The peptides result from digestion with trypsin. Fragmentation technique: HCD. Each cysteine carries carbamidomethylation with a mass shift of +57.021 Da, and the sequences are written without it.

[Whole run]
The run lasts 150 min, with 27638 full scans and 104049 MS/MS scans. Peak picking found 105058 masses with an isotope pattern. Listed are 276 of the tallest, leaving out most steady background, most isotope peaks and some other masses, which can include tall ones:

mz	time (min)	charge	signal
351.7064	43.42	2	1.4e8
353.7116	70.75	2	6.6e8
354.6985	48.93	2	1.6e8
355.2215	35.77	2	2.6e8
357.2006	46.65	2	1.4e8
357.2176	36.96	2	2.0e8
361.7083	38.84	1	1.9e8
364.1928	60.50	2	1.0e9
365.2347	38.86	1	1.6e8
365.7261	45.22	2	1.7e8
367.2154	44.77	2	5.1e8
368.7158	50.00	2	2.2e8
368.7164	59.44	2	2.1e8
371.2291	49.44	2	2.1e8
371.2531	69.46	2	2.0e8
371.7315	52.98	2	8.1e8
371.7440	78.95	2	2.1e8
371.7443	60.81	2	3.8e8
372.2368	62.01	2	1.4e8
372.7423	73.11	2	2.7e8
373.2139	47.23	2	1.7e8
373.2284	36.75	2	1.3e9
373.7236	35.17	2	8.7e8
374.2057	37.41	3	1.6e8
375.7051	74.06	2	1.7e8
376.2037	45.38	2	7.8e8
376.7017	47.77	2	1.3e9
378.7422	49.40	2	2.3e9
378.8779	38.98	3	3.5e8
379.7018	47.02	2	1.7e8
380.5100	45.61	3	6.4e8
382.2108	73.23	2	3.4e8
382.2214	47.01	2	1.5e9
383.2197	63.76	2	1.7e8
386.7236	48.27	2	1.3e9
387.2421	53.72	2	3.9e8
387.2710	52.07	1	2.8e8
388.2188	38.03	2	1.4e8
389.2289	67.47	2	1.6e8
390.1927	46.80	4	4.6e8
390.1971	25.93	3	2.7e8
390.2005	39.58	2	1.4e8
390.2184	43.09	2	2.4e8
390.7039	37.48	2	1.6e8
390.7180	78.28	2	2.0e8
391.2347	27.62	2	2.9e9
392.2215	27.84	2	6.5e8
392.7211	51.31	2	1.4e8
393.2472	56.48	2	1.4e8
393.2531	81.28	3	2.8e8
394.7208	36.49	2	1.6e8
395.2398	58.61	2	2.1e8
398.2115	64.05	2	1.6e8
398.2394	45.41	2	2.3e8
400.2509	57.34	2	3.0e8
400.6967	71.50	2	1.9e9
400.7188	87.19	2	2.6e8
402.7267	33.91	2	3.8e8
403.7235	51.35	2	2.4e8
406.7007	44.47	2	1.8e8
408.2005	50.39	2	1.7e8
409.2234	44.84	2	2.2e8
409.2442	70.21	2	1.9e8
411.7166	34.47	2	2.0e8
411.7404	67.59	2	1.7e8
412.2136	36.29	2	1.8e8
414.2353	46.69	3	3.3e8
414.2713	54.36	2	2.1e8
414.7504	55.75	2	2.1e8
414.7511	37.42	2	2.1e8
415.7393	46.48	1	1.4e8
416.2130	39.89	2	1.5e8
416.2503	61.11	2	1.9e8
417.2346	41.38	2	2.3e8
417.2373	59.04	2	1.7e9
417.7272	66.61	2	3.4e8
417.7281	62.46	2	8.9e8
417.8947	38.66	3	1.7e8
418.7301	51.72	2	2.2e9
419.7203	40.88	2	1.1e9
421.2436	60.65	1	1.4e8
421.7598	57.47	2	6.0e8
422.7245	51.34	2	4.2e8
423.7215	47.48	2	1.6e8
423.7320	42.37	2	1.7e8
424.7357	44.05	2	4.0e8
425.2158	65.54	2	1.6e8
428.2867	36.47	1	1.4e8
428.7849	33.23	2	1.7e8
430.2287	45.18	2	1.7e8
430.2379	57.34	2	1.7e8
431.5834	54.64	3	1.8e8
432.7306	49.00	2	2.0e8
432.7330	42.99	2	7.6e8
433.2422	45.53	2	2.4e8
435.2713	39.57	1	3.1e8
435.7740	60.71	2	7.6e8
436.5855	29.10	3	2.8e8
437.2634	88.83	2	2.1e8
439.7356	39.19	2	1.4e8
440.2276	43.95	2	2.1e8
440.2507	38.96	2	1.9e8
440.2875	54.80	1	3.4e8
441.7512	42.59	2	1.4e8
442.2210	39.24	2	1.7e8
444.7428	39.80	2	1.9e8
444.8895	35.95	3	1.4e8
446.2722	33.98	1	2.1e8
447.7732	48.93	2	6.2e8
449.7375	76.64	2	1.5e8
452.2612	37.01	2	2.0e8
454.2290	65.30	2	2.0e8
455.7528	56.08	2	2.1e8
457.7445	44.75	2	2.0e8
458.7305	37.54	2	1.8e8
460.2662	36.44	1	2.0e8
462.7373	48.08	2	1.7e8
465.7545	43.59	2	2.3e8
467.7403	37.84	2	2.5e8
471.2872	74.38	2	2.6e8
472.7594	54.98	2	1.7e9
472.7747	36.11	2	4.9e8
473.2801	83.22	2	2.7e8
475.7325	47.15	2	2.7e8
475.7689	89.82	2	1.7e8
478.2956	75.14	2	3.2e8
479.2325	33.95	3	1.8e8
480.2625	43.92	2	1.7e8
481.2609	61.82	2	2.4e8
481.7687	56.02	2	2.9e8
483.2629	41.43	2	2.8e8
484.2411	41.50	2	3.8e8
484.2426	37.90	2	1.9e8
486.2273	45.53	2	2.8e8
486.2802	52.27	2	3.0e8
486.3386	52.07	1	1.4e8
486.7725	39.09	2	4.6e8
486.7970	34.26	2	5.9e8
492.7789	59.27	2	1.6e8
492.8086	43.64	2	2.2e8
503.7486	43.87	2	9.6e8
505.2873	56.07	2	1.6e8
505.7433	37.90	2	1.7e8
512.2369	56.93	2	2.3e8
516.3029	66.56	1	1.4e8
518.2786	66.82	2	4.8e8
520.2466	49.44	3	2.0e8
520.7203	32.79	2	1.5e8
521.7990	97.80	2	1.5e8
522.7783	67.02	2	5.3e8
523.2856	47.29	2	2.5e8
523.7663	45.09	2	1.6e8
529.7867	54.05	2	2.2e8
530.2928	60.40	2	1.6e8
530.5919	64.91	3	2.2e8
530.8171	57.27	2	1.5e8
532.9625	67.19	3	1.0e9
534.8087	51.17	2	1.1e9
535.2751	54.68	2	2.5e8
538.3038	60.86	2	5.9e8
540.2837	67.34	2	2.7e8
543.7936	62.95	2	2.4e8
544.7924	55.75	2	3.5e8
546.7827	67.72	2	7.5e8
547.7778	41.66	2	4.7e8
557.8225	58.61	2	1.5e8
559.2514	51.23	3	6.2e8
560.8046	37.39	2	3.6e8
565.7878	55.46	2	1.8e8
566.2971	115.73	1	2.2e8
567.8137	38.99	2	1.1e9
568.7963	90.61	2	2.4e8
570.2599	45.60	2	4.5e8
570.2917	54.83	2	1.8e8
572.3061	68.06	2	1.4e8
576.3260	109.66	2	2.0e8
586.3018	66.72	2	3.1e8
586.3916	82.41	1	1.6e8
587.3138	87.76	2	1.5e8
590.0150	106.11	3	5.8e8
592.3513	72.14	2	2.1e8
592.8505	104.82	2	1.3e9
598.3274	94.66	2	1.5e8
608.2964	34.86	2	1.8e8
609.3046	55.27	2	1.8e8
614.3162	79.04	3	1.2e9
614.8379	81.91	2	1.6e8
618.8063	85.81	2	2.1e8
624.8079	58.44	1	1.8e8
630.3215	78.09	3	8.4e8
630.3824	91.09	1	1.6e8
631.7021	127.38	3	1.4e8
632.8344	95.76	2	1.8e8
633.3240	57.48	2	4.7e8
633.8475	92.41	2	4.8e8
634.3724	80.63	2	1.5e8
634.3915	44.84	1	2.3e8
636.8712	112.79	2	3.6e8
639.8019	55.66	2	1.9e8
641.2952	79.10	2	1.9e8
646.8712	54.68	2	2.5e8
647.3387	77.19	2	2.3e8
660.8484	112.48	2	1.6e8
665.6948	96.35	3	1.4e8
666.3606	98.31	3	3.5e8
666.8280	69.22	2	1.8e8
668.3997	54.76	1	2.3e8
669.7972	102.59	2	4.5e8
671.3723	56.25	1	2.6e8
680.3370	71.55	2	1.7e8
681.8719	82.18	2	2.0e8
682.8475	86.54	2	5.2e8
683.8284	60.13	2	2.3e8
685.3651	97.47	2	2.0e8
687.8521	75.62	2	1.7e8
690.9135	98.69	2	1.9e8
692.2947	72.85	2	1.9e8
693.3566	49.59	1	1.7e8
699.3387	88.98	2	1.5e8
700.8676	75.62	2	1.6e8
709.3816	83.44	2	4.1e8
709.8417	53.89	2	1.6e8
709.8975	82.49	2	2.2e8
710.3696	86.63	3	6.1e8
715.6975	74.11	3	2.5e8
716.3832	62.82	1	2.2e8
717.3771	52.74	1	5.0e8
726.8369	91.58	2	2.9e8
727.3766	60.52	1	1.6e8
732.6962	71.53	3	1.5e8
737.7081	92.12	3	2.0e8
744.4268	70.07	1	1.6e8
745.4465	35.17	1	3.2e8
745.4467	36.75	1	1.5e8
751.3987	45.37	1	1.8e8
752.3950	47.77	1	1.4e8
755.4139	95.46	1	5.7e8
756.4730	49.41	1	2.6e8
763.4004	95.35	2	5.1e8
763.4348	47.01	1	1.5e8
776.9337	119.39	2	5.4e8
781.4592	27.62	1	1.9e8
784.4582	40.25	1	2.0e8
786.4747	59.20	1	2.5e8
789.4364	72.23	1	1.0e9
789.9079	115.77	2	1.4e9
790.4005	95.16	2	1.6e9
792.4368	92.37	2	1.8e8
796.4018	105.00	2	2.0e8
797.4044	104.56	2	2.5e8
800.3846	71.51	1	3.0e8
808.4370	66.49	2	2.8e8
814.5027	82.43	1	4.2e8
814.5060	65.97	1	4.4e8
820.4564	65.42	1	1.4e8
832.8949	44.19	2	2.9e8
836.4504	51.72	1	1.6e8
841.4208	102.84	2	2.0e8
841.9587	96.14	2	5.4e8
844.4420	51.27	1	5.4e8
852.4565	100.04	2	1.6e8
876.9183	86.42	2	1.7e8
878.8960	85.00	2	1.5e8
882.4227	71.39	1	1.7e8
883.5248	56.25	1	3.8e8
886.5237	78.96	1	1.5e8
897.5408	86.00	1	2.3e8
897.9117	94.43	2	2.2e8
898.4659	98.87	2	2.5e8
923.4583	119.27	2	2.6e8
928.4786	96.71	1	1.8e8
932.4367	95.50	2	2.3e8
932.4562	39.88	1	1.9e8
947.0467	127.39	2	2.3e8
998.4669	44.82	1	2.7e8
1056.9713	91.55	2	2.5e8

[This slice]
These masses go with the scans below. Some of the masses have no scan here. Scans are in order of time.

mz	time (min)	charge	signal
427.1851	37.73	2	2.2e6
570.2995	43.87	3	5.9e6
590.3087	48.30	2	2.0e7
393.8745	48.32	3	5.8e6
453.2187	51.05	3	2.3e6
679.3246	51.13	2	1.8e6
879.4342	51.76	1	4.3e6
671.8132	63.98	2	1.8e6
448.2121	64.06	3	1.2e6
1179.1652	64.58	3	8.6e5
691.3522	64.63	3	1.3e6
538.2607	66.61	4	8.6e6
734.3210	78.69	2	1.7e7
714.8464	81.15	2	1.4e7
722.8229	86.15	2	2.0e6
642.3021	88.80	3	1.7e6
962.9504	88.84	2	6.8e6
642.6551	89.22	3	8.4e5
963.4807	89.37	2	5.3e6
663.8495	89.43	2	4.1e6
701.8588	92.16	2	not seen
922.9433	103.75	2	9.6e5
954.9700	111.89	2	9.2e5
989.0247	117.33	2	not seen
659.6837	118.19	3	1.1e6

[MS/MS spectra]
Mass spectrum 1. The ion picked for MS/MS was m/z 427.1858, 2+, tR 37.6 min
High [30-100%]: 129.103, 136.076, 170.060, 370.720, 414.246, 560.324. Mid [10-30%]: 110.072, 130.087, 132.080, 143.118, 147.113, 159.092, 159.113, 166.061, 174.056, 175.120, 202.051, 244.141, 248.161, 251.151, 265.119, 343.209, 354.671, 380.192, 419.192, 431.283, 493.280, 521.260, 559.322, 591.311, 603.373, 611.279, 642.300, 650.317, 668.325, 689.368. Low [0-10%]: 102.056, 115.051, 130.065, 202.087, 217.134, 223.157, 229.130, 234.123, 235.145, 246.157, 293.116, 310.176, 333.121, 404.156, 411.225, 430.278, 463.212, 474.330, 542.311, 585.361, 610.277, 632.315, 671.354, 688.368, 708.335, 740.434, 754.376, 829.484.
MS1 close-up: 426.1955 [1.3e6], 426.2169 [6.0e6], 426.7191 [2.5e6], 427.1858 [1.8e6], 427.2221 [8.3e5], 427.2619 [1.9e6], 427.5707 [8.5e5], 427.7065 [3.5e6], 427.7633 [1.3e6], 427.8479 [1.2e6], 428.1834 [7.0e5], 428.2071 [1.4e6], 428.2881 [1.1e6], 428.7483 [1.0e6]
Top candidate: unknown

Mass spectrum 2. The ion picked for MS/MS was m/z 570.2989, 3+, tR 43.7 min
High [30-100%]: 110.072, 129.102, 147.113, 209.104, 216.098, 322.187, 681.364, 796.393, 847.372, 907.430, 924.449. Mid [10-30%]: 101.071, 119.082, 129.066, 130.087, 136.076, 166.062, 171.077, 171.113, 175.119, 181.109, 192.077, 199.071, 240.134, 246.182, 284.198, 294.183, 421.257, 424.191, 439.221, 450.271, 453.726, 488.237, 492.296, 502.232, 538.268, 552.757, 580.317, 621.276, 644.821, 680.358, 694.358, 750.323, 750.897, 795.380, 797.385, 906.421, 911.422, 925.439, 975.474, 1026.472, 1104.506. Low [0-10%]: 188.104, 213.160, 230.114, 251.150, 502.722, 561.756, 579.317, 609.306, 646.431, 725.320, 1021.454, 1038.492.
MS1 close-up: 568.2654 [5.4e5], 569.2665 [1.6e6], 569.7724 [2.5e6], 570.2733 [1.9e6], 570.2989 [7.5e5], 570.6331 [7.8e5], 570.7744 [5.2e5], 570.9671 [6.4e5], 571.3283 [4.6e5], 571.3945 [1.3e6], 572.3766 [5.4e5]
Top candidate: AHLVAIEKPECTGQR
Estimated confidence: 0.99
Peak assignments: 101.071 is imm. Q | 110.072 is imm. H | 175.119 is y1 | 181.109 is a2 | 209.104 is b2 | 284.198 is LVA internal | 294.183 is b6-18^2+ | 322.187 is b3 | 421.257 is b4 | 424.191 is y7^2+ | 488.237 is y8^2+ | 492.296 is b5 | 552.757 is y9^2+ | 609.306 is y10^2+ | 621.276 is y5 | 644.821 is y11^2+ | 694.358 is y12^2+ | 750.323 is y6 | 750.897 is y13^2+ | 847.372 is y7 | 975.474 is y8 | 1104.506 is y9

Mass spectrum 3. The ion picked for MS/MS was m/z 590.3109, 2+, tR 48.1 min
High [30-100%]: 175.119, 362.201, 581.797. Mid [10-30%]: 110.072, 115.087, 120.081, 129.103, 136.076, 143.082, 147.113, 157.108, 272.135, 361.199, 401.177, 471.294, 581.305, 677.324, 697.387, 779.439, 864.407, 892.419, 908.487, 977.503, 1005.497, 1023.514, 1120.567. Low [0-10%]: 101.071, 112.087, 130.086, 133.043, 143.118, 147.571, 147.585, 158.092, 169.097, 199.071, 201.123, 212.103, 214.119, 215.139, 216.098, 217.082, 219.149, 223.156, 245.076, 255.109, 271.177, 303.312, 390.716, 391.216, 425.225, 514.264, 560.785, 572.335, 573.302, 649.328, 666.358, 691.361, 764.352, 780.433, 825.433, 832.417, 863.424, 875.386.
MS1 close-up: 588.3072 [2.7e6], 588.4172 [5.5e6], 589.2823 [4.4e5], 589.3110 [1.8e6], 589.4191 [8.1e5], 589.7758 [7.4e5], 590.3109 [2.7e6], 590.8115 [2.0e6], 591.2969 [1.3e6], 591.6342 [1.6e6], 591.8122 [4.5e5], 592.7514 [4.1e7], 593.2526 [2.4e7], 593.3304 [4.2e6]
Top candidate: RDELYSQIR
Estimated confidence: 0.99
Peak assignments: 101.071 is imm. Q | 112.087 is imm. R-17 | 136.076 is imm. Y | 157.108 is y1-18 | 158.092 is y1-17 | 175.119 is y1 | 216.098 is SQ internal | 217.082 is DE-28 internal | 245.076 is DE internal | 255.109 is b2-17 | 271.177 is y2-17 | 272.135 is b2 | 401.177 is b3 | 514.264 is b4 | 581.305 is prec-18^2+ | 581.797 is prec-17^2+ | 649.328 is y5-17 | 666.358 is y5 | 677.324 is b5 | 764.352 is b6 | 779.439 is y6 | 875.386 is b7-17 | 892.419 is b7 | 908.487 is y7 | 977.503 is a8 | 1005.497 is b8 | 1023.514 is y8

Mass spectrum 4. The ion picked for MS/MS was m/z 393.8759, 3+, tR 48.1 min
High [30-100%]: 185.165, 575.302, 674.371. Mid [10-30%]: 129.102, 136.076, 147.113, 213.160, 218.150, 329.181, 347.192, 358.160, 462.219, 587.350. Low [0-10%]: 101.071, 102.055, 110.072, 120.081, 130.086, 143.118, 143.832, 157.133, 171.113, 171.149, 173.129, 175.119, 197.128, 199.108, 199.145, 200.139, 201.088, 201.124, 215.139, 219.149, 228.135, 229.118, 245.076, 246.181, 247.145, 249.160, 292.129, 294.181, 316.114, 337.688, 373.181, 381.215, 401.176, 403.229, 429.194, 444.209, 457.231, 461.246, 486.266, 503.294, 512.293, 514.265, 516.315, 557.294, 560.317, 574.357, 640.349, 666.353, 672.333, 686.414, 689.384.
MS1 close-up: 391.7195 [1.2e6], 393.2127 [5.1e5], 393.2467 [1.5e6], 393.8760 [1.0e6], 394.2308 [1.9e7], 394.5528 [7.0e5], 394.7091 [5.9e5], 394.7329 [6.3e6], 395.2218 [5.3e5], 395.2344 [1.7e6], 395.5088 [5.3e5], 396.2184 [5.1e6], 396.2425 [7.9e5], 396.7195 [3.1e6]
Same neutral mass as scan 3, in a different charge state and at about the same time. Recurring here: scan 3's b3, b4, y1 and y5.
Top candidate: RDELYSQIR
Estimated confidence: 0.90
Peak assignments: 101.071 is imm. Q | 102.055 is imm. E | 136.076 is imm. Y | 175.119 is y1 | 373.181 is a3 | 381.215 is y6-18^2+ | 401.176 is b3 | 486.266 is y4-17 | 503.294 is y4 | 514.265 is b4 | 666.353 is y5

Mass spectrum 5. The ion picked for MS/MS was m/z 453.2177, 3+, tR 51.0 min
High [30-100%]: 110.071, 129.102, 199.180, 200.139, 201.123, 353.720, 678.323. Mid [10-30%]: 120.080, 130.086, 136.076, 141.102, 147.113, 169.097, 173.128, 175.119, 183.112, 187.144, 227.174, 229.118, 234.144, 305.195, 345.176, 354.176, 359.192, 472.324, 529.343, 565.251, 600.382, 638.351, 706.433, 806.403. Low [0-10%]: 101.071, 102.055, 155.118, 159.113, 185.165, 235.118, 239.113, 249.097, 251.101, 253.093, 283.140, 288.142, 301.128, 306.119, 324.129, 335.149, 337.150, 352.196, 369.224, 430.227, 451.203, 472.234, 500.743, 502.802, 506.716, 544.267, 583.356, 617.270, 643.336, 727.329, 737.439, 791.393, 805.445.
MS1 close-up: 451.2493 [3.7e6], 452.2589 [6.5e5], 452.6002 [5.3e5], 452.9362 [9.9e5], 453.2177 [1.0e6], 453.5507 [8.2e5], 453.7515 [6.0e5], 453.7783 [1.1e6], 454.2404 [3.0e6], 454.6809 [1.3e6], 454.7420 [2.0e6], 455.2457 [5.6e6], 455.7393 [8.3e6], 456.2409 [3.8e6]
Top candidate: DLEGHYVNAPDK
Estimated confidence: 0.99
Peak assignments: 102.055 is imm. E | 110.071 is imm. H | 129.102 is y1-18 | 130.086 is y1-17 | 136.076 is imm. Y | 147.113 is y1 | 201.123 is a2 | 229.118 is b2 | 283.140 is NAP internal | 306.119 is EGH-18 internal | 324.129 is EGH internal | 359.192 is y3 | 430.227 is y4 | 472.234 is y8^2+ | 500.743 is y9^2+ | 544.267 is y5 | 643.336 is y6 | 806.403 is y7

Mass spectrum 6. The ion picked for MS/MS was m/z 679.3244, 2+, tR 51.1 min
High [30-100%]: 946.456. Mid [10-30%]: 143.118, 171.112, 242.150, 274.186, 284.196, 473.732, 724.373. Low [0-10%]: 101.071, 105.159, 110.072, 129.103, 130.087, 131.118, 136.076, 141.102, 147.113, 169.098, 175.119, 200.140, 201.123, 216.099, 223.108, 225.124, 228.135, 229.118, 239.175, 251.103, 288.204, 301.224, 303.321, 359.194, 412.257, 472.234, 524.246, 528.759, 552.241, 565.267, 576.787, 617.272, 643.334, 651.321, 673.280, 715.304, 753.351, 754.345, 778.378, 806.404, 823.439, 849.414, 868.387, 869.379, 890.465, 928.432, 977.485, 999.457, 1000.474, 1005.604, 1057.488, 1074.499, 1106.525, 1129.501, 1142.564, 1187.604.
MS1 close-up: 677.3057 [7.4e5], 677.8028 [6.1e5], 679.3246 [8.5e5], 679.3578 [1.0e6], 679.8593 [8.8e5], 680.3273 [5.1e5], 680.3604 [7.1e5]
Same neutral mass as scan 5, in a different charge state and at about the same time. Recurring here: that scan's b2, y1, y3, y6, y7 and y8^2+.
Top candidate: DLEGHYVNAPDK
Estimated confidence: 0.99
Peak assignments: 110.072 is imm. H | 129.103 is y1-18 | 130.087 is y1-17 | 136.076 is imm. Y | 147.113 is y1 | 201.123 is a2 | 229.118 is b2 | 359.194 is y3 | 472.234 is y8^2+ | 524.246 is a5 | 552.241 is b5 | 565.267 is y10^2+ | 643.334 is y6 | 715.304 is b6 | 806.404 is y7 | 928.432 is b8 | 999.457 is b9 | 1000.474 is y9
Likely interfering peptide: AVLQPASNSTDVR, charge 2, m/z 679.35; its peaks: 171.112 is b2 | 175.119 is y1 | 274.186 is y2 | 284.196 is b3 | 412.257 is b4 | 946.456 is y9 | 1187.604 is y11

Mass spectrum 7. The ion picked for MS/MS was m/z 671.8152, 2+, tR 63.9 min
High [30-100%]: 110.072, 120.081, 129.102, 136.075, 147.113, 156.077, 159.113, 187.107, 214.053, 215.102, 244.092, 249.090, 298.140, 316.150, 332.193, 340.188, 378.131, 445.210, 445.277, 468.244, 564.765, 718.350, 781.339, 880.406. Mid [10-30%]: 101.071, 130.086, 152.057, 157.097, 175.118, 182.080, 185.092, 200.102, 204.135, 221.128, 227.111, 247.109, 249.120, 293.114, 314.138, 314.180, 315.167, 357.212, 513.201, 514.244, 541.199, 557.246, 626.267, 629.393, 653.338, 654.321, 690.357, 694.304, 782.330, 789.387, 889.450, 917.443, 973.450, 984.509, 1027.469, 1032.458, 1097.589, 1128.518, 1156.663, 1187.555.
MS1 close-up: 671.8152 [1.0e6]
Top candidate: DVTFVSHCGIAH
Estimated confidence: 0.99
Peak assignments: 110.072 is imm. H | 120.081 is imm. F | 156.077 is y1 | 187.107 is a2 | 215.102 is b2 | 227.111 is y2 | 298.140 is b3-18 | 316.150 is b3 | 445.210 is b4-18 | 514.244 is y9^2+ | 557.246 is y5 | 564.765 is y10^2+ | 694.304 is y6 | 781.339 is y7 | 880.406 is y8 | 1027.469 is y9 | 1128.518 is y10 | 1187.555 is b11

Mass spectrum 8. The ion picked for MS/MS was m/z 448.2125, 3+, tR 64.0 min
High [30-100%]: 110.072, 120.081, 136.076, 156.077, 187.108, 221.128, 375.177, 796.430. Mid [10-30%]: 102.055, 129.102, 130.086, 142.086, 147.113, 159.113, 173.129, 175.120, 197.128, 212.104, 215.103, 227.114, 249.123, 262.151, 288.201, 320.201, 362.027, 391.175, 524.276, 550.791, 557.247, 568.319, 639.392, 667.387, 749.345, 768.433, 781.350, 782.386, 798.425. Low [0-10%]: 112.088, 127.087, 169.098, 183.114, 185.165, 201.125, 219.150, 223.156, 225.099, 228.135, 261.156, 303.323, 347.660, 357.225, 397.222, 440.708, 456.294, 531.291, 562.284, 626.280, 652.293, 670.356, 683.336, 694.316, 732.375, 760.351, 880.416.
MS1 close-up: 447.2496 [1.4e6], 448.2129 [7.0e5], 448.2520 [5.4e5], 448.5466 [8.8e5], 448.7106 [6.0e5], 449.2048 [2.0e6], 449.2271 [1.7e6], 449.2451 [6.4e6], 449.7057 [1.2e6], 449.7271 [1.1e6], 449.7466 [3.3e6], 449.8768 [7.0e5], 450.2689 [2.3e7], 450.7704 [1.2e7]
Same neutral mass as scan 7, in a different charge state and at about the same time. The peaks in common include scan 7's b2, y1, y2, y5, y6, y7 and y8.
Top candidate: DVTFVSHCGIAH
Estimated confidence: 0.99
Peak assignments: 110.072 is imm. H | 120.081 is imm. F | 156.077 is y1 | 187.108 is a2 | 215.103 is b2 | 227.114 is y2 | 347.660 is y6^2+ | 391.175 is y7^2+ | 397.222 is y4 | 440.708 is y8^2+ | 557.247 is y5 | 562.284 is b5 | 694.316 is y6 | 781.350 is y7 | 880.416 is y8

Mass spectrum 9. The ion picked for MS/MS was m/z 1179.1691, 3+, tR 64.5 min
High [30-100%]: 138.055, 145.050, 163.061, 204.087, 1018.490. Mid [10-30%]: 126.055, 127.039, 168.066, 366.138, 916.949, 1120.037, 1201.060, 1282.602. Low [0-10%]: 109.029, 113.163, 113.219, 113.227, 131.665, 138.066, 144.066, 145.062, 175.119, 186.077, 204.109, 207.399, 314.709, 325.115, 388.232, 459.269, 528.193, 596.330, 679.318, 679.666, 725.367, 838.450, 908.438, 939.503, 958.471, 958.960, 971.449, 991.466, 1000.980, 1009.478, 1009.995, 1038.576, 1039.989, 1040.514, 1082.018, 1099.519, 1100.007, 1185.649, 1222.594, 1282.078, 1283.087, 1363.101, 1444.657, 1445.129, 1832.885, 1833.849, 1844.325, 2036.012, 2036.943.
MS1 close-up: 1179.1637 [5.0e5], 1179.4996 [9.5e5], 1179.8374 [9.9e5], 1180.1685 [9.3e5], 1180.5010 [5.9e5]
Top candidate: SNSN[Glycan:HexNAc2Hex8]GTSFVTLEHAVNR
Estimated confidence: 0.90
Peak assignments: 138.055 is HexNAc fragment | 144.066 is HexNAc fragment | 168.066 is HexNAc-2H2O | 175.119 is y1 | 186.077 is HexNAc-H2O | 204.087 is HexNAc | 366.138 is HexHexNAc | 388.232 is y3 | 459.269 is y4 | 528.193 is Hex2HexNAc | 596.330 is y5 | 679.318 is b13-17^2+ | 725.367 is y6 | 838.450 is y7 | 916.949 is Y0^2+ | 939.503 is y8 | 1018.490 is Y1^2+ | 1038.576 is y9 | 1120.037 is Y2^2+ | 1185.649 is y10 | 1201.060 is Y3^2+ | 1282.078 is Y4^2+ | 1363.101 is Y5^2+ | 1832.885 is Y0

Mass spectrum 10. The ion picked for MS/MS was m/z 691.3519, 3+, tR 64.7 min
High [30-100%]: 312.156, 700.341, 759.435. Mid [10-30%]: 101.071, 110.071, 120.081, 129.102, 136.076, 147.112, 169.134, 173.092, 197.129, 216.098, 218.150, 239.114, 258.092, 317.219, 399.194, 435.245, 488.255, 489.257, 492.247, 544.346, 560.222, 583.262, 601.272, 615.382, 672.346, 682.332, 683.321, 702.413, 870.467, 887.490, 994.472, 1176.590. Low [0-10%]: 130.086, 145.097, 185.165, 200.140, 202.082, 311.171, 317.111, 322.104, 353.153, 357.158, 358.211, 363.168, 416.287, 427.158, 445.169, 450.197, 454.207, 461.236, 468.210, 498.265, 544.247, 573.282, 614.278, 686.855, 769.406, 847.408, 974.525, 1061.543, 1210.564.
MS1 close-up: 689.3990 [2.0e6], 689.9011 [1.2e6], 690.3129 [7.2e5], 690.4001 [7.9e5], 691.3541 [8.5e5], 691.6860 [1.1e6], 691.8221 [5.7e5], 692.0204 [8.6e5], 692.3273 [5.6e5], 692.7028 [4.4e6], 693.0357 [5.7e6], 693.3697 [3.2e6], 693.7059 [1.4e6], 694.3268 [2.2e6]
Top candidate: THNTFVPVDSSQGSAGAVVAK
Estimated confidence: 0.99
Peak assignments: 101.071 is imm. Q | 110.071 is imm. H | 120.081 is imm. F | 129.102 is y1-18 | 130.086 is y1-17 | 147.112 is y1 | 169.134 is VP-28 internal | 197.129 is VP internal | 200.140 is y2-18 | 216.098 is NT internal | 218.150 is y2 | 239.114 is b2 | 312.156 is PVD internal | 317.219 is y3 | 353.153 is b3 | 363.168 is NTF internal | 399.194 is b7^2+ | 416.287 is y4 | 435.245 is y10-18^2+ | 454.207 is b4 | 544.346 is y6 | 583.262 is b5-18 | 601.272 is b5 | 614.278 is PVDSSQ internal | 615.382 is y7 | 672.346 is a6 | 682.332 is b6-18 | 683.321 is b6-17 | 686.855 is y15^2+ | 700.341 is b6 | 702.413 is y8 | 759.435 is y9 | 870.467 is y10-17 | 887.490 is y10 | 974.525 is y11 | 994.472 is b9-17 | 1176.590 is y13

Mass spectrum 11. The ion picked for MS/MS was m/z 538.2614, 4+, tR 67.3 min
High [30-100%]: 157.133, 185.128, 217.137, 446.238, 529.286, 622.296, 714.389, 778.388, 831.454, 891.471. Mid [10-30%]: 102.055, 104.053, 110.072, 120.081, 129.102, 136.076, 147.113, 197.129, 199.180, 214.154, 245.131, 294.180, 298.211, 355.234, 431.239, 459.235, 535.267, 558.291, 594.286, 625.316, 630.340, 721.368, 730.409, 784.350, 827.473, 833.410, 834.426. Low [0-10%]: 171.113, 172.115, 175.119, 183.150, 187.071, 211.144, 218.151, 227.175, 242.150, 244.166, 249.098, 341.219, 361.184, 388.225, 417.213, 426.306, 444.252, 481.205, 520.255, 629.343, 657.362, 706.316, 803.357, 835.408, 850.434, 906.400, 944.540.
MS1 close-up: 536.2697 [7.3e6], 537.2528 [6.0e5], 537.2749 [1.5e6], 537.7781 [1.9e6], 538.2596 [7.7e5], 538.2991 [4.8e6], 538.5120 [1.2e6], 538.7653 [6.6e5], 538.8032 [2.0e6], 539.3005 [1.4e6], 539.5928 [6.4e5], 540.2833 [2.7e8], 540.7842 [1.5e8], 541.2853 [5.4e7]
Top candidate: [Gln->pyro-Glu]-QHPLPSEEPLVHHDAGEFK
Estimated confidence: 0.90
Peak assignments: 102.055 is imm. E | 110.072 is imm. H | 120.081 is imm. F | 129.102 is y1-18 | 147.113 is y1 | 249.098 is b2 | 294.180 is y2 | 417.213 is y11^3+ | 431.239 is a4 | 459.235 is b4 | 520.255 is y9^2+ | 625.316 is y11^2+ | 803.357 is y7

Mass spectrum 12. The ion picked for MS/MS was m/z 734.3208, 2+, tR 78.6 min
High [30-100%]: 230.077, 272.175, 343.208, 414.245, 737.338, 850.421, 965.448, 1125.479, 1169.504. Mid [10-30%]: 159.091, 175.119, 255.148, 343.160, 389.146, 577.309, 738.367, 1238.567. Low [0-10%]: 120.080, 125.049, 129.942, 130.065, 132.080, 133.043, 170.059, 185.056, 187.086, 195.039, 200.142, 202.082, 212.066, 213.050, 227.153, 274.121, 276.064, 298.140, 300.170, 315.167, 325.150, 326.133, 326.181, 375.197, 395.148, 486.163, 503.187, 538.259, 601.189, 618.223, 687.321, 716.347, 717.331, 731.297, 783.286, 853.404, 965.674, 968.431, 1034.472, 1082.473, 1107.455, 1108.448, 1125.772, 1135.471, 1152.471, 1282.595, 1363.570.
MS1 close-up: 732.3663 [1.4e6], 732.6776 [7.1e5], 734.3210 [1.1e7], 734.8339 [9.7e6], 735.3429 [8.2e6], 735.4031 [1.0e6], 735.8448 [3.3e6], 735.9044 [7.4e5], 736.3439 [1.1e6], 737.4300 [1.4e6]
Top candidate: DNICDLCYAPAR
Estimated confidence: 0.99
Peak assignments: 133.043 is imm. C(cam) | 175.119 is y1 | 202.082 is a2 | 212.066 is b2-18 | 213.050 is b2-17 | 230.077 is b2 | 274.121 is IC internal | 276.064 is CD internal | 315.167 is a3 | 325.150 is b3-18 | 326.133 is b3-17 | 326.181 is y3-17 | 343.160 is b3 | 343.208 is y3 | 389.146 is ICD internal | 414.245 is y4 | 486.163 is b4-17 | 503.187 is b4 | 577.309 is y5 | 601.189 is b5-17 | 618.223 is b5 | 731.297 is b6 | 737.338 is y6 | 850.421 is y7 | 965.448 is y8 | 1108.448 is y9-17 | 1125.479 is y9 | 1238.567 is y10

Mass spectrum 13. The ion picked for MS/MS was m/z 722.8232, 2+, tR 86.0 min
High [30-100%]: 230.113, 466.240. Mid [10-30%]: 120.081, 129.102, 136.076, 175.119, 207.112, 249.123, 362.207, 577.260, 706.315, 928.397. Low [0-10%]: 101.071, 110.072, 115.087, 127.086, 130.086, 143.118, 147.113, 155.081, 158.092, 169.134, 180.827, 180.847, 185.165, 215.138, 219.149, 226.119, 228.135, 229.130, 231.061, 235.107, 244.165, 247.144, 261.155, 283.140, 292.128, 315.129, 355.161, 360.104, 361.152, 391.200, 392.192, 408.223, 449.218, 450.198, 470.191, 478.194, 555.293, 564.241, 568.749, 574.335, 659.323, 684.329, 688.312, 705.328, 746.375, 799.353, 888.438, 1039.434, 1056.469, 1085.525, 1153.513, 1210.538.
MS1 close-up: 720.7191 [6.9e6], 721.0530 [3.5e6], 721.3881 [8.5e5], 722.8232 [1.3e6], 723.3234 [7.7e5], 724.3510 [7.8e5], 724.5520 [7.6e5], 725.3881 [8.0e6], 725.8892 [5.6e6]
Top candidate: SFGPQEDEFFNK
Estimated confidence: 0.99
Peak assignments: 101.071 is imm. Q | 120.081 is imm. F | 129.102 is y1-18 | 130.086 is y1-17 | 147.113 is y1 | 207.112 is a2 | 235.107 is b2 | 261.155 is y2 | 283.140 is GPQ internal | 292.128 is b3 | 355.161 is PQE internal | 391.200 is y3-17 | 408.223 is y3 | 555.293 is y4 | 568.749 is y9-17^2+ | 577.260 is y9^2+ | 684.329 is y5 | 799.353 is y6 | 928.397 is y7 | 1039.434 is y8-17 | 1056.469 is y8 | 1153.513 is y9 | 1210.538 is y10

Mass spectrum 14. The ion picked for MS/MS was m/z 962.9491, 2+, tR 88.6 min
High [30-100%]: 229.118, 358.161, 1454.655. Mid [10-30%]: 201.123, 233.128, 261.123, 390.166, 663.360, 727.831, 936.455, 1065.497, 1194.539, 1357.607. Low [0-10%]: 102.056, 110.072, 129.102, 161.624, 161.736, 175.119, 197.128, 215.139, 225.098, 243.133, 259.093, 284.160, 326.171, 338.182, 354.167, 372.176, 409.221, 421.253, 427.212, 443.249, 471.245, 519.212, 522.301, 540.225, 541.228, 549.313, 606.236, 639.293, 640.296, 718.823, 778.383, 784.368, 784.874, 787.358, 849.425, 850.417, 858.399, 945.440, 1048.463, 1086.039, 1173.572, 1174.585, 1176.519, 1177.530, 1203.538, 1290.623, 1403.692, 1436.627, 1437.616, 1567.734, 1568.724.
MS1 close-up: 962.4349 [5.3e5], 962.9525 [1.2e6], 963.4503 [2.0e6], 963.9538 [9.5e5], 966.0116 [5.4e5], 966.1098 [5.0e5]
Top candidate: VEELPYEESADNQFVR
Estimated confidence: 0.99
Peak assignments: 102.056 is imm. E | 175.119 is y1 | 201.123 is a2 | 215.139 is EL-28 internal | 229.118 is b2 | 233.128 is PY-28 internal | 243.133 is EL internal | 259.093 is EE internal | 261.123 is PY internal | 354.167 is EEL-18 internal | 358.161 is b3 | 372.176 is EEL internal | 390.166 is PYE internal | 421.253 is y3 | 443.249 is a4 | 471.245 is b4 | 519.212 is PYEE internal | 549.313 is y4 | 606.236 is PYEES internal | 663.360 is y5 | 718.823 is y12-18^2+ | 727.831 is y12^2+ | 778.383 is y6 | 784.368 is y13^2+ | 784.874 is y13^2+ M+1 | 849.425 is y7 | 936.455 is y8 | 1048.463 is y9-17 | 1065.497 is y9 | 1176.519 is y10-18 | 1177.530 is y10-18 M+1 | 1194.539 is y10 | 1357.607 is y11 | 1437.616 is y12-17 | 1454.655 is y12 | 1567.734 is y13

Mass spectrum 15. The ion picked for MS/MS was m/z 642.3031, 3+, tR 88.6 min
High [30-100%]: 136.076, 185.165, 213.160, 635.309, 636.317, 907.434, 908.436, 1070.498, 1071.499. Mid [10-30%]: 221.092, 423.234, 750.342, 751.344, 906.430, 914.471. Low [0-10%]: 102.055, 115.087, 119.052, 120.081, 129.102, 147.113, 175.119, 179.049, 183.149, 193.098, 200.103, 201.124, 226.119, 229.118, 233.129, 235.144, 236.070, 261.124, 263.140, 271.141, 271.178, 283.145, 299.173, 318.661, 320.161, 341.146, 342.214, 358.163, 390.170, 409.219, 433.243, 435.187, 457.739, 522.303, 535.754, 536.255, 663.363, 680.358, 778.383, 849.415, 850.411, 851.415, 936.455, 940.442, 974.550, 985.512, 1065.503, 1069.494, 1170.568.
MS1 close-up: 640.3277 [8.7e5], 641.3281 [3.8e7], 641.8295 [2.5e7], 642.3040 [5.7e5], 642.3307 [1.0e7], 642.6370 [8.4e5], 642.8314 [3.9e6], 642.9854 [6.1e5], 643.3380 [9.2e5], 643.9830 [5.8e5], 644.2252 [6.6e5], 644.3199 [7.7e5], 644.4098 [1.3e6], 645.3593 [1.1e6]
The same neutral mass as scan 14, in a different charge state and at about the same time. The peaks in common include scan 14's b2, b3, y1, y5, y6, y7, y8 and y9.
Top candidate: VEELPYEESADNQFVR
Estimated confidence: 0.90
Peak assignments: 102.055 is imm. E | 120.081 is imm. F | 136.076 is imm. Y | 175.119 is y1 | 201.124 is a2 | 229.118 is b2 | 358.163 is b3 | 663.363 is y5 | 778.383 is y6 | 849.415 is y7 | 936.455 is y8 | 1065.503 is y9

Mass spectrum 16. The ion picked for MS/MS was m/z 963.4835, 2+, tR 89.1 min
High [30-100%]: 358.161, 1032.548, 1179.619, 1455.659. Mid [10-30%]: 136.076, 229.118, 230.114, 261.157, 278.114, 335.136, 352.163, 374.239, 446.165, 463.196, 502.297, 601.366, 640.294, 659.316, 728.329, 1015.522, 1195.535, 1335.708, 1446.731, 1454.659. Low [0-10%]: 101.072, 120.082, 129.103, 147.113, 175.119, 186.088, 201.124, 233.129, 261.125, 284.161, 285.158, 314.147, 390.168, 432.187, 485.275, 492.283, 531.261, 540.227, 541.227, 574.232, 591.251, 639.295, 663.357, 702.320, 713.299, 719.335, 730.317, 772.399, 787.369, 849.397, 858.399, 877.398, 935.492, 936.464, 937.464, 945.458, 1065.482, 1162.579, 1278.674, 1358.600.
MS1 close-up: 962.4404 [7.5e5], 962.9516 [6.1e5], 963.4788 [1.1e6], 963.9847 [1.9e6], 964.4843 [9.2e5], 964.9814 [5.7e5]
Top candidate: YNGQQGVFPGNYVQLNK
Estimated confidence: 0.99
Peak assignments: 101.072 is imm. Q | 120.082 is imm. F | 129.103 is y1-18 | 136.076 is imm. Y | 147.113 is y1 | 186.088 is GQ internal | 261.157 is y2 | 278.114 is b2 | 285.158 is QGV internal | 314.147 is GQQ internal | 335.136 is b3 | 374.239 is y3 | 432.187 is PGNY internal | 446.165 is b4-17 | 463.196 is b4 | 485.275 is y4-17 | 502.297 is y4 | 531.261 is PGNYV internal | 574.232 is b5-17 | 591.251 is b5 | 601.366 is y5 | 659.316 is PGNYVQ internal | 730.317 is b7-17 | 935.492 is y8 | 1015.522 is y9-17 | 1032.548 is y9 | 1162.579 is y10-17 | 1179.619 is y10 | 1278.674 is y11 | 1335.708 is y12 | 1446.731 is y13-17

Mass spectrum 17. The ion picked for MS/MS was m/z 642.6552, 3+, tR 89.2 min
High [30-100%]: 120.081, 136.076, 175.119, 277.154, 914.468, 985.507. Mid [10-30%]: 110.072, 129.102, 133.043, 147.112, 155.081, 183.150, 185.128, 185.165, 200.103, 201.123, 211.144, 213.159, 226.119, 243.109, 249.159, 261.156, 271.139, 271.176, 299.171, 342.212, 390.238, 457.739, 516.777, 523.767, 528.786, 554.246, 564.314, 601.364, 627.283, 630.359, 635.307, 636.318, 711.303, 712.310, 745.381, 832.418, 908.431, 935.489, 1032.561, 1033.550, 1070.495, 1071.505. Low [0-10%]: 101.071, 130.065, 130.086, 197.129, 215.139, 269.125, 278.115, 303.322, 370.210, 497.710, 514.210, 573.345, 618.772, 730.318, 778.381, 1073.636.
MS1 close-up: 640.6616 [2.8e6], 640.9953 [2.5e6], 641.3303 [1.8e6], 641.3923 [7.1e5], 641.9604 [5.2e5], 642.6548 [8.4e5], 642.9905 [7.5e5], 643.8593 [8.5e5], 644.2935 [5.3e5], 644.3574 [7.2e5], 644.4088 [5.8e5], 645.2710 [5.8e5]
The same neutral mass as scan 16, at another charge and at about the same time. The peaks in common include scan 16's b2, y1, y2, y5, y8 and y9.
Top candidate: YNGQQGVFPGNYVQLNK
Estimated confidence: 0.90
Peak assignments: 101.071 is imm. Q | 120.081 is imm. F | 129.102 is y1-18 | 130.086 is y1-17 | 136.076 is imm. Y | 147.112 is y1 | 261.156 is y2 | 269.125 is PGN internal | 278.115 is b2 | 516.777 is y9^2+ | 601.364 is y5 | 730.318 is b7-17 | 935.489 is y8 | 1032.561 is y9

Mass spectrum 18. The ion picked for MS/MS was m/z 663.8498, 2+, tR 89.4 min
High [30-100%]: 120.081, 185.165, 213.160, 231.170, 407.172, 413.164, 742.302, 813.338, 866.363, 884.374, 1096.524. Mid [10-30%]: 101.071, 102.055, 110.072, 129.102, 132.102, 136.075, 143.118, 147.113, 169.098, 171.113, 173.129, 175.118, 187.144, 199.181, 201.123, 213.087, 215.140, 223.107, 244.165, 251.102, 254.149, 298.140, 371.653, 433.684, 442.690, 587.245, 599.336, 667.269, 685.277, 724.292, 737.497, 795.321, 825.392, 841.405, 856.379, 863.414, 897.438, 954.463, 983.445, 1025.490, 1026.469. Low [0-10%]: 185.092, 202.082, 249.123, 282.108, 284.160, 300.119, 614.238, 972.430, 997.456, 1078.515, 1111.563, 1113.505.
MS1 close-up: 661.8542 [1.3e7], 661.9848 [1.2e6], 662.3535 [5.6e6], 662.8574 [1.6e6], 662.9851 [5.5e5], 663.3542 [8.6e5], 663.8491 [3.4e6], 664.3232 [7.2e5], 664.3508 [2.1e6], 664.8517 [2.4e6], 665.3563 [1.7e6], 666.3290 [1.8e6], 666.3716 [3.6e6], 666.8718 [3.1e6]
Top candidate: IVPAEDGSGAGAAVI
Estimated confidence: 0.90
Peak assignments: 102.055 is imm. E | 132.102 is y1 | 185.165 is a2 | 202.082 is GSG internal | 213.160 is b2 | 231.170 is y2 | 298.140 is PAE internal | 413.164 is PAED internal | 897.438 is b10 | 1025.490 is b12 | 1078.515 is b13-18 | 1096.524 is b13

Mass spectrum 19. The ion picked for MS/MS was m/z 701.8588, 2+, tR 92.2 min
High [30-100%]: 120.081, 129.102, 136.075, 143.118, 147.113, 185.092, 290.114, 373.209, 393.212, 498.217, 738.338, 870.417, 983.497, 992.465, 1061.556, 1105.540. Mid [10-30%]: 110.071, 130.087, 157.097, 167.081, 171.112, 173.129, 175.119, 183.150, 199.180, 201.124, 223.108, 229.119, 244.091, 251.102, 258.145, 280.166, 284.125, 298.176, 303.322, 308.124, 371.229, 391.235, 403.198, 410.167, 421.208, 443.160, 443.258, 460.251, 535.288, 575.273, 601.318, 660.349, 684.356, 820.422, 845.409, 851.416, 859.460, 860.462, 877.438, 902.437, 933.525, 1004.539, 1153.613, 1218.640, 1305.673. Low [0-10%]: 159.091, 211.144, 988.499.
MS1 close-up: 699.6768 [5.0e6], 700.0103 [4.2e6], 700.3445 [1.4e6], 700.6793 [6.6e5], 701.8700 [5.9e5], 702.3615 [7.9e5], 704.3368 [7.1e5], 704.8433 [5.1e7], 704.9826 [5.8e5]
Top candidate: PSILDGSVNEPFK
Estimated confidence: 0.90
Peak assignments: 120.081 is imm. F | 129.102 is y1-18 | 130.087 is y1-17 | 147.113 is y1 | 157.097 is a2 | 167.081 is b2-18 | 185.092 is b2 | 280.166 is b3-18 | 298.176 is b3 | 391.235 is y3 | 601.318 is y11-17^2+ | 820.422 is y7 | 877.438 is y8 | 992.465 is y9 | 1105.540 is y10 | 1218.640 is y11 | 1305.673 is y12

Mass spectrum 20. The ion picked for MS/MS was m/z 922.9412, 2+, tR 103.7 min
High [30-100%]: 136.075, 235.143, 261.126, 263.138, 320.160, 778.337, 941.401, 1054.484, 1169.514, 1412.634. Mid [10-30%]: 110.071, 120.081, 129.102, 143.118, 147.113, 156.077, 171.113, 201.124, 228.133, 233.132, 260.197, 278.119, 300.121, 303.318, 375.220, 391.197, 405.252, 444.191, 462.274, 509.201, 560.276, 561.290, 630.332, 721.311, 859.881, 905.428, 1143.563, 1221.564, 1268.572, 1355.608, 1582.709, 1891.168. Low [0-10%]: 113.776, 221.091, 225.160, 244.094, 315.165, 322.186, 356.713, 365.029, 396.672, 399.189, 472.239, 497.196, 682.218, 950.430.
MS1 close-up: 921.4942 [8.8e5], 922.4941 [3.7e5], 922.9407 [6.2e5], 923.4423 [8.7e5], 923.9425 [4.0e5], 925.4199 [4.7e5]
Top candidate: VYGLGSVDLYGCGEDLK
Estimated confidence: 0.99
Peak assignments: 129.102 is y1-18 | 136.075 is imm. Y | 143.118 is GL-28 internal | 147.113 is y1 | 171.113 is GL internal | 221.091 is YG internal | 228.133 is GLG internal | 235.143 is a2 | 260.197 is y2 | 263.138 is b2 | 315.165 is GLGS internal | 320.160 is b3 | 375.220 is y3 | 391.197 is YGLG internal | 561.290 is y5 | 721.311 is y6 | 778.337 is y7 | 941.401 is y8 | 1054.484 is y9 | 1169.514 is y10 | 1268.572 is y11 | 1355.608 is y12 | 1412.634 is y13

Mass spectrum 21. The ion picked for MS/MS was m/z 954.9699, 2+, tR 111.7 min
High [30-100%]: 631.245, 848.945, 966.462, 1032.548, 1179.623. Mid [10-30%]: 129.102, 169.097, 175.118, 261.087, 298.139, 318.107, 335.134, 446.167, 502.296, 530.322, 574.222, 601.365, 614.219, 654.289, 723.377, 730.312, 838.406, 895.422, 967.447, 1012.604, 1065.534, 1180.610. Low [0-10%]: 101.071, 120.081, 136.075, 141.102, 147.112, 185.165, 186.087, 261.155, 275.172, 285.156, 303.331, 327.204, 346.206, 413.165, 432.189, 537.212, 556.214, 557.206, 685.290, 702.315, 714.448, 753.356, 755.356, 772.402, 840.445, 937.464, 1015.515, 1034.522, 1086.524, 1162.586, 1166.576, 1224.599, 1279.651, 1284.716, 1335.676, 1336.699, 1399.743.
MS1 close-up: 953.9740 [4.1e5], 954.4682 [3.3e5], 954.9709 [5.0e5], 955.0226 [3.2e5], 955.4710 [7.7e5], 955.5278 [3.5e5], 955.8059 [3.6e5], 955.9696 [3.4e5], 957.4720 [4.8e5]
Top candidate: YN[Ammonia-loss]GQQGVFPGNYVQLNK
Estimated confidence: 0.45
Alternatives: YNGQ[Ammonia-loss]QGVFPGNYVQLNK - 0.25
Peak assignments (best match): 101.071 is imm. Q | 120.081 is imm. F | 129.102 is y1-18 | 136.075 is imm. Y | 147.112 is y1 | 186.087 is GQ internal | 261.087 is b2 | 261.155 is y2 | 285.156 is QGV internal | 318.107 is b3 | 335.134 is GNY internal | 432.189 is PGNY internal | 446.167 is b4 | 502.296 is y4 | 556.214 is b5-18 | 557.206 is b5-17 | 574.222 is b5 | 601.365 is y5 | 614.219 is b6-17 | 631.245 is b6 | 702.315 is a7 | 730.312 is b7 | 1015.515 is y9-17 | 1032.548 is y9 | 1162.586 is y10-17 | 1179.623 is y10

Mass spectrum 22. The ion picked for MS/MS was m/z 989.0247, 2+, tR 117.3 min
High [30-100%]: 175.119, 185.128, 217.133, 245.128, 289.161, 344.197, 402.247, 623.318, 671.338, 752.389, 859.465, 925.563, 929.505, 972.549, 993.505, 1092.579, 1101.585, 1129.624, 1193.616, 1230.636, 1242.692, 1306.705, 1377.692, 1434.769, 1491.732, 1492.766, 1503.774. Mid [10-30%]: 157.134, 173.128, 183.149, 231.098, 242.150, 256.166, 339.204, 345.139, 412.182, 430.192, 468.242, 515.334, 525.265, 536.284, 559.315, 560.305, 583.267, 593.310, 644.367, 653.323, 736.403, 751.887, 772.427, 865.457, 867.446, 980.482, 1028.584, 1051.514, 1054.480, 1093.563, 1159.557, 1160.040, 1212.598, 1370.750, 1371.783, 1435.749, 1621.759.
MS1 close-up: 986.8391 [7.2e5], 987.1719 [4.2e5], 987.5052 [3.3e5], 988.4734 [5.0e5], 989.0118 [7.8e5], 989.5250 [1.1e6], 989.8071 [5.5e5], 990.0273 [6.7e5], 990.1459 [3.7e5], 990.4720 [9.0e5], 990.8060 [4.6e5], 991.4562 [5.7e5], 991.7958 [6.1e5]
Top candidate: IGDGSLQLTVQEISTM[Oxidation]IR
Estimated confidence: 0.99
Peak assignments: 175.119 is y1 | 412.182 is b5-18 | 430.192 is b5 | 525.265 is b6-18 | 536.284 is y4 | 623.318 is y5 | 653.323 is b7-18 | 671.338 is b7 | 736.403 is y6 | 865.457 is y7 | 867.446 is b9-18 | 929.505 is y8-64 | 993.505 is y8 | 1092.579 is y9 | 1129.624 is y10-64 | 1193.616 is y10 | 1306.705 is y11 | 1434.769 is y12

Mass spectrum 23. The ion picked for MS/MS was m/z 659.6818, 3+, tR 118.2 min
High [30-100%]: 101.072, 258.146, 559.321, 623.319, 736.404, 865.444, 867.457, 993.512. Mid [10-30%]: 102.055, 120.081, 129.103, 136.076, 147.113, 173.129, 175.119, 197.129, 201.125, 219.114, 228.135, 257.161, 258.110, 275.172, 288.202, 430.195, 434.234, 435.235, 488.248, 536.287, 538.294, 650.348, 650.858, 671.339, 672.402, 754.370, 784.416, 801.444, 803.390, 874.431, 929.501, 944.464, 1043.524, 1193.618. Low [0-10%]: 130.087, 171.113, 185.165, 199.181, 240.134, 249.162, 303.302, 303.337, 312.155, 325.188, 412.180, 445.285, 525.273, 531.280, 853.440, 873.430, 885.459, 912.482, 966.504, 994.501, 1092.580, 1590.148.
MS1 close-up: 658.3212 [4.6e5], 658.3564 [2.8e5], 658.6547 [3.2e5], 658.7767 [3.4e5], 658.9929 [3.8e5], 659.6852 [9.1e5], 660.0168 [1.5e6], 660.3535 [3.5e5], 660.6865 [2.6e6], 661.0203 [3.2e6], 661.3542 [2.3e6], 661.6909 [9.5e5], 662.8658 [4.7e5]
Same neutral mass as scan 22, at another charge. The peaks in common include that scan's y1, y4, y5, y6, y7, y8, y9 and y10.
Top candidate: IGDGSLQLTVQEISTM[Oxidation]IR
Estimated confidence: 0.99
Peak assignments: 101.072 is imm. Q | 102.055 is imm. E | 171.113 is b2 | 173.129 is SL-28 internal | 175.119 is y1 | 201.125 is SL internal | 228.135 is VQ internal | 258.110 is QE internal | 258.146 is a3 | 288.202 is y2 | 412.180 is b5-18 | 430.195 is b5 | 435.235 is y3 | 488.248 is y8-18^2+ | 525.273 is b6-18 | 536.287 is y4 | 559.321 is y5-64 | 623.319 is y5 | 671.339 is b7 | 672.402 is y6-64 | 736.404 is y6 | 784.416 is b8 | 801.444 is y7-64 | 865.444 is y7 | 867.457 is b9-18 | 885.459 is b9 | 929.501 is y8-64 | 993.512 is y8 | 1092.580 is y9 | 1193.618 is y10

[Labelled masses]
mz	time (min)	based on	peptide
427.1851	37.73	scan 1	no label
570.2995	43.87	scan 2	AHLVAIEKPECTGQR
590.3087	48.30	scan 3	RDELYSQIR
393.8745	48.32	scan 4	RDELYSQIR
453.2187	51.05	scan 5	DLEGHYVNAPDK
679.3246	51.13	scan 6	DLEGHYVNAPDK
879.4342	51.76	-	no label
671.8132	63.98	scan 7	DVTFVSHCGIAH
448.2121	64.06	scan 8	DVTFVSHCGIAH
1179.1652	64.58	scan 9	SNSN[Glycan:HexNAc2Hex8]GTSFVTLEHAVNR
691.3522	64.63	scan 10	THNTFVPVDSSQGSAGAVVAK
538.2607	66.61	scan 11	[Gln->pyro-Glu]-QHPLPSEEPLVHHDAGEFK
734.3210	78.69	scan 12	DNICDLCYAPAR
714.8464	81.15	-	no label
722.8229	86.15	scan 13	SFGPQEDEFFNK
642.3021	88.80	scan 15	VEELPYEESADNQFVR
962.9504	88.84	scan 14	VEELPYEESADNQFVR
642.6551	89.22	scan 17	YNGQQGVFPGNYVQLNK
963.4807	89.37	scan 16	YNGQQGVFPGNYVQLNK
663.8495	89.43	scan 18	IVPAEDGSGAGAAVI
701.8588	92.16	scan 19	PSILDGSVNEPFK
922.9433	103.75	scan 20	VYGLGSVDLYGCGEDLK
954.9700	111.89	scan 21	YN[Ammonia-loss]GQQGVFPGNYVQLNK (only a guess)
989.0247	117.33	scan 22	IGDGSLQLTVQEISTM[Oxidation]IR
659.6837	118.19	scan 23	IGDGSLQLTVQEISTM[Oxidation]IR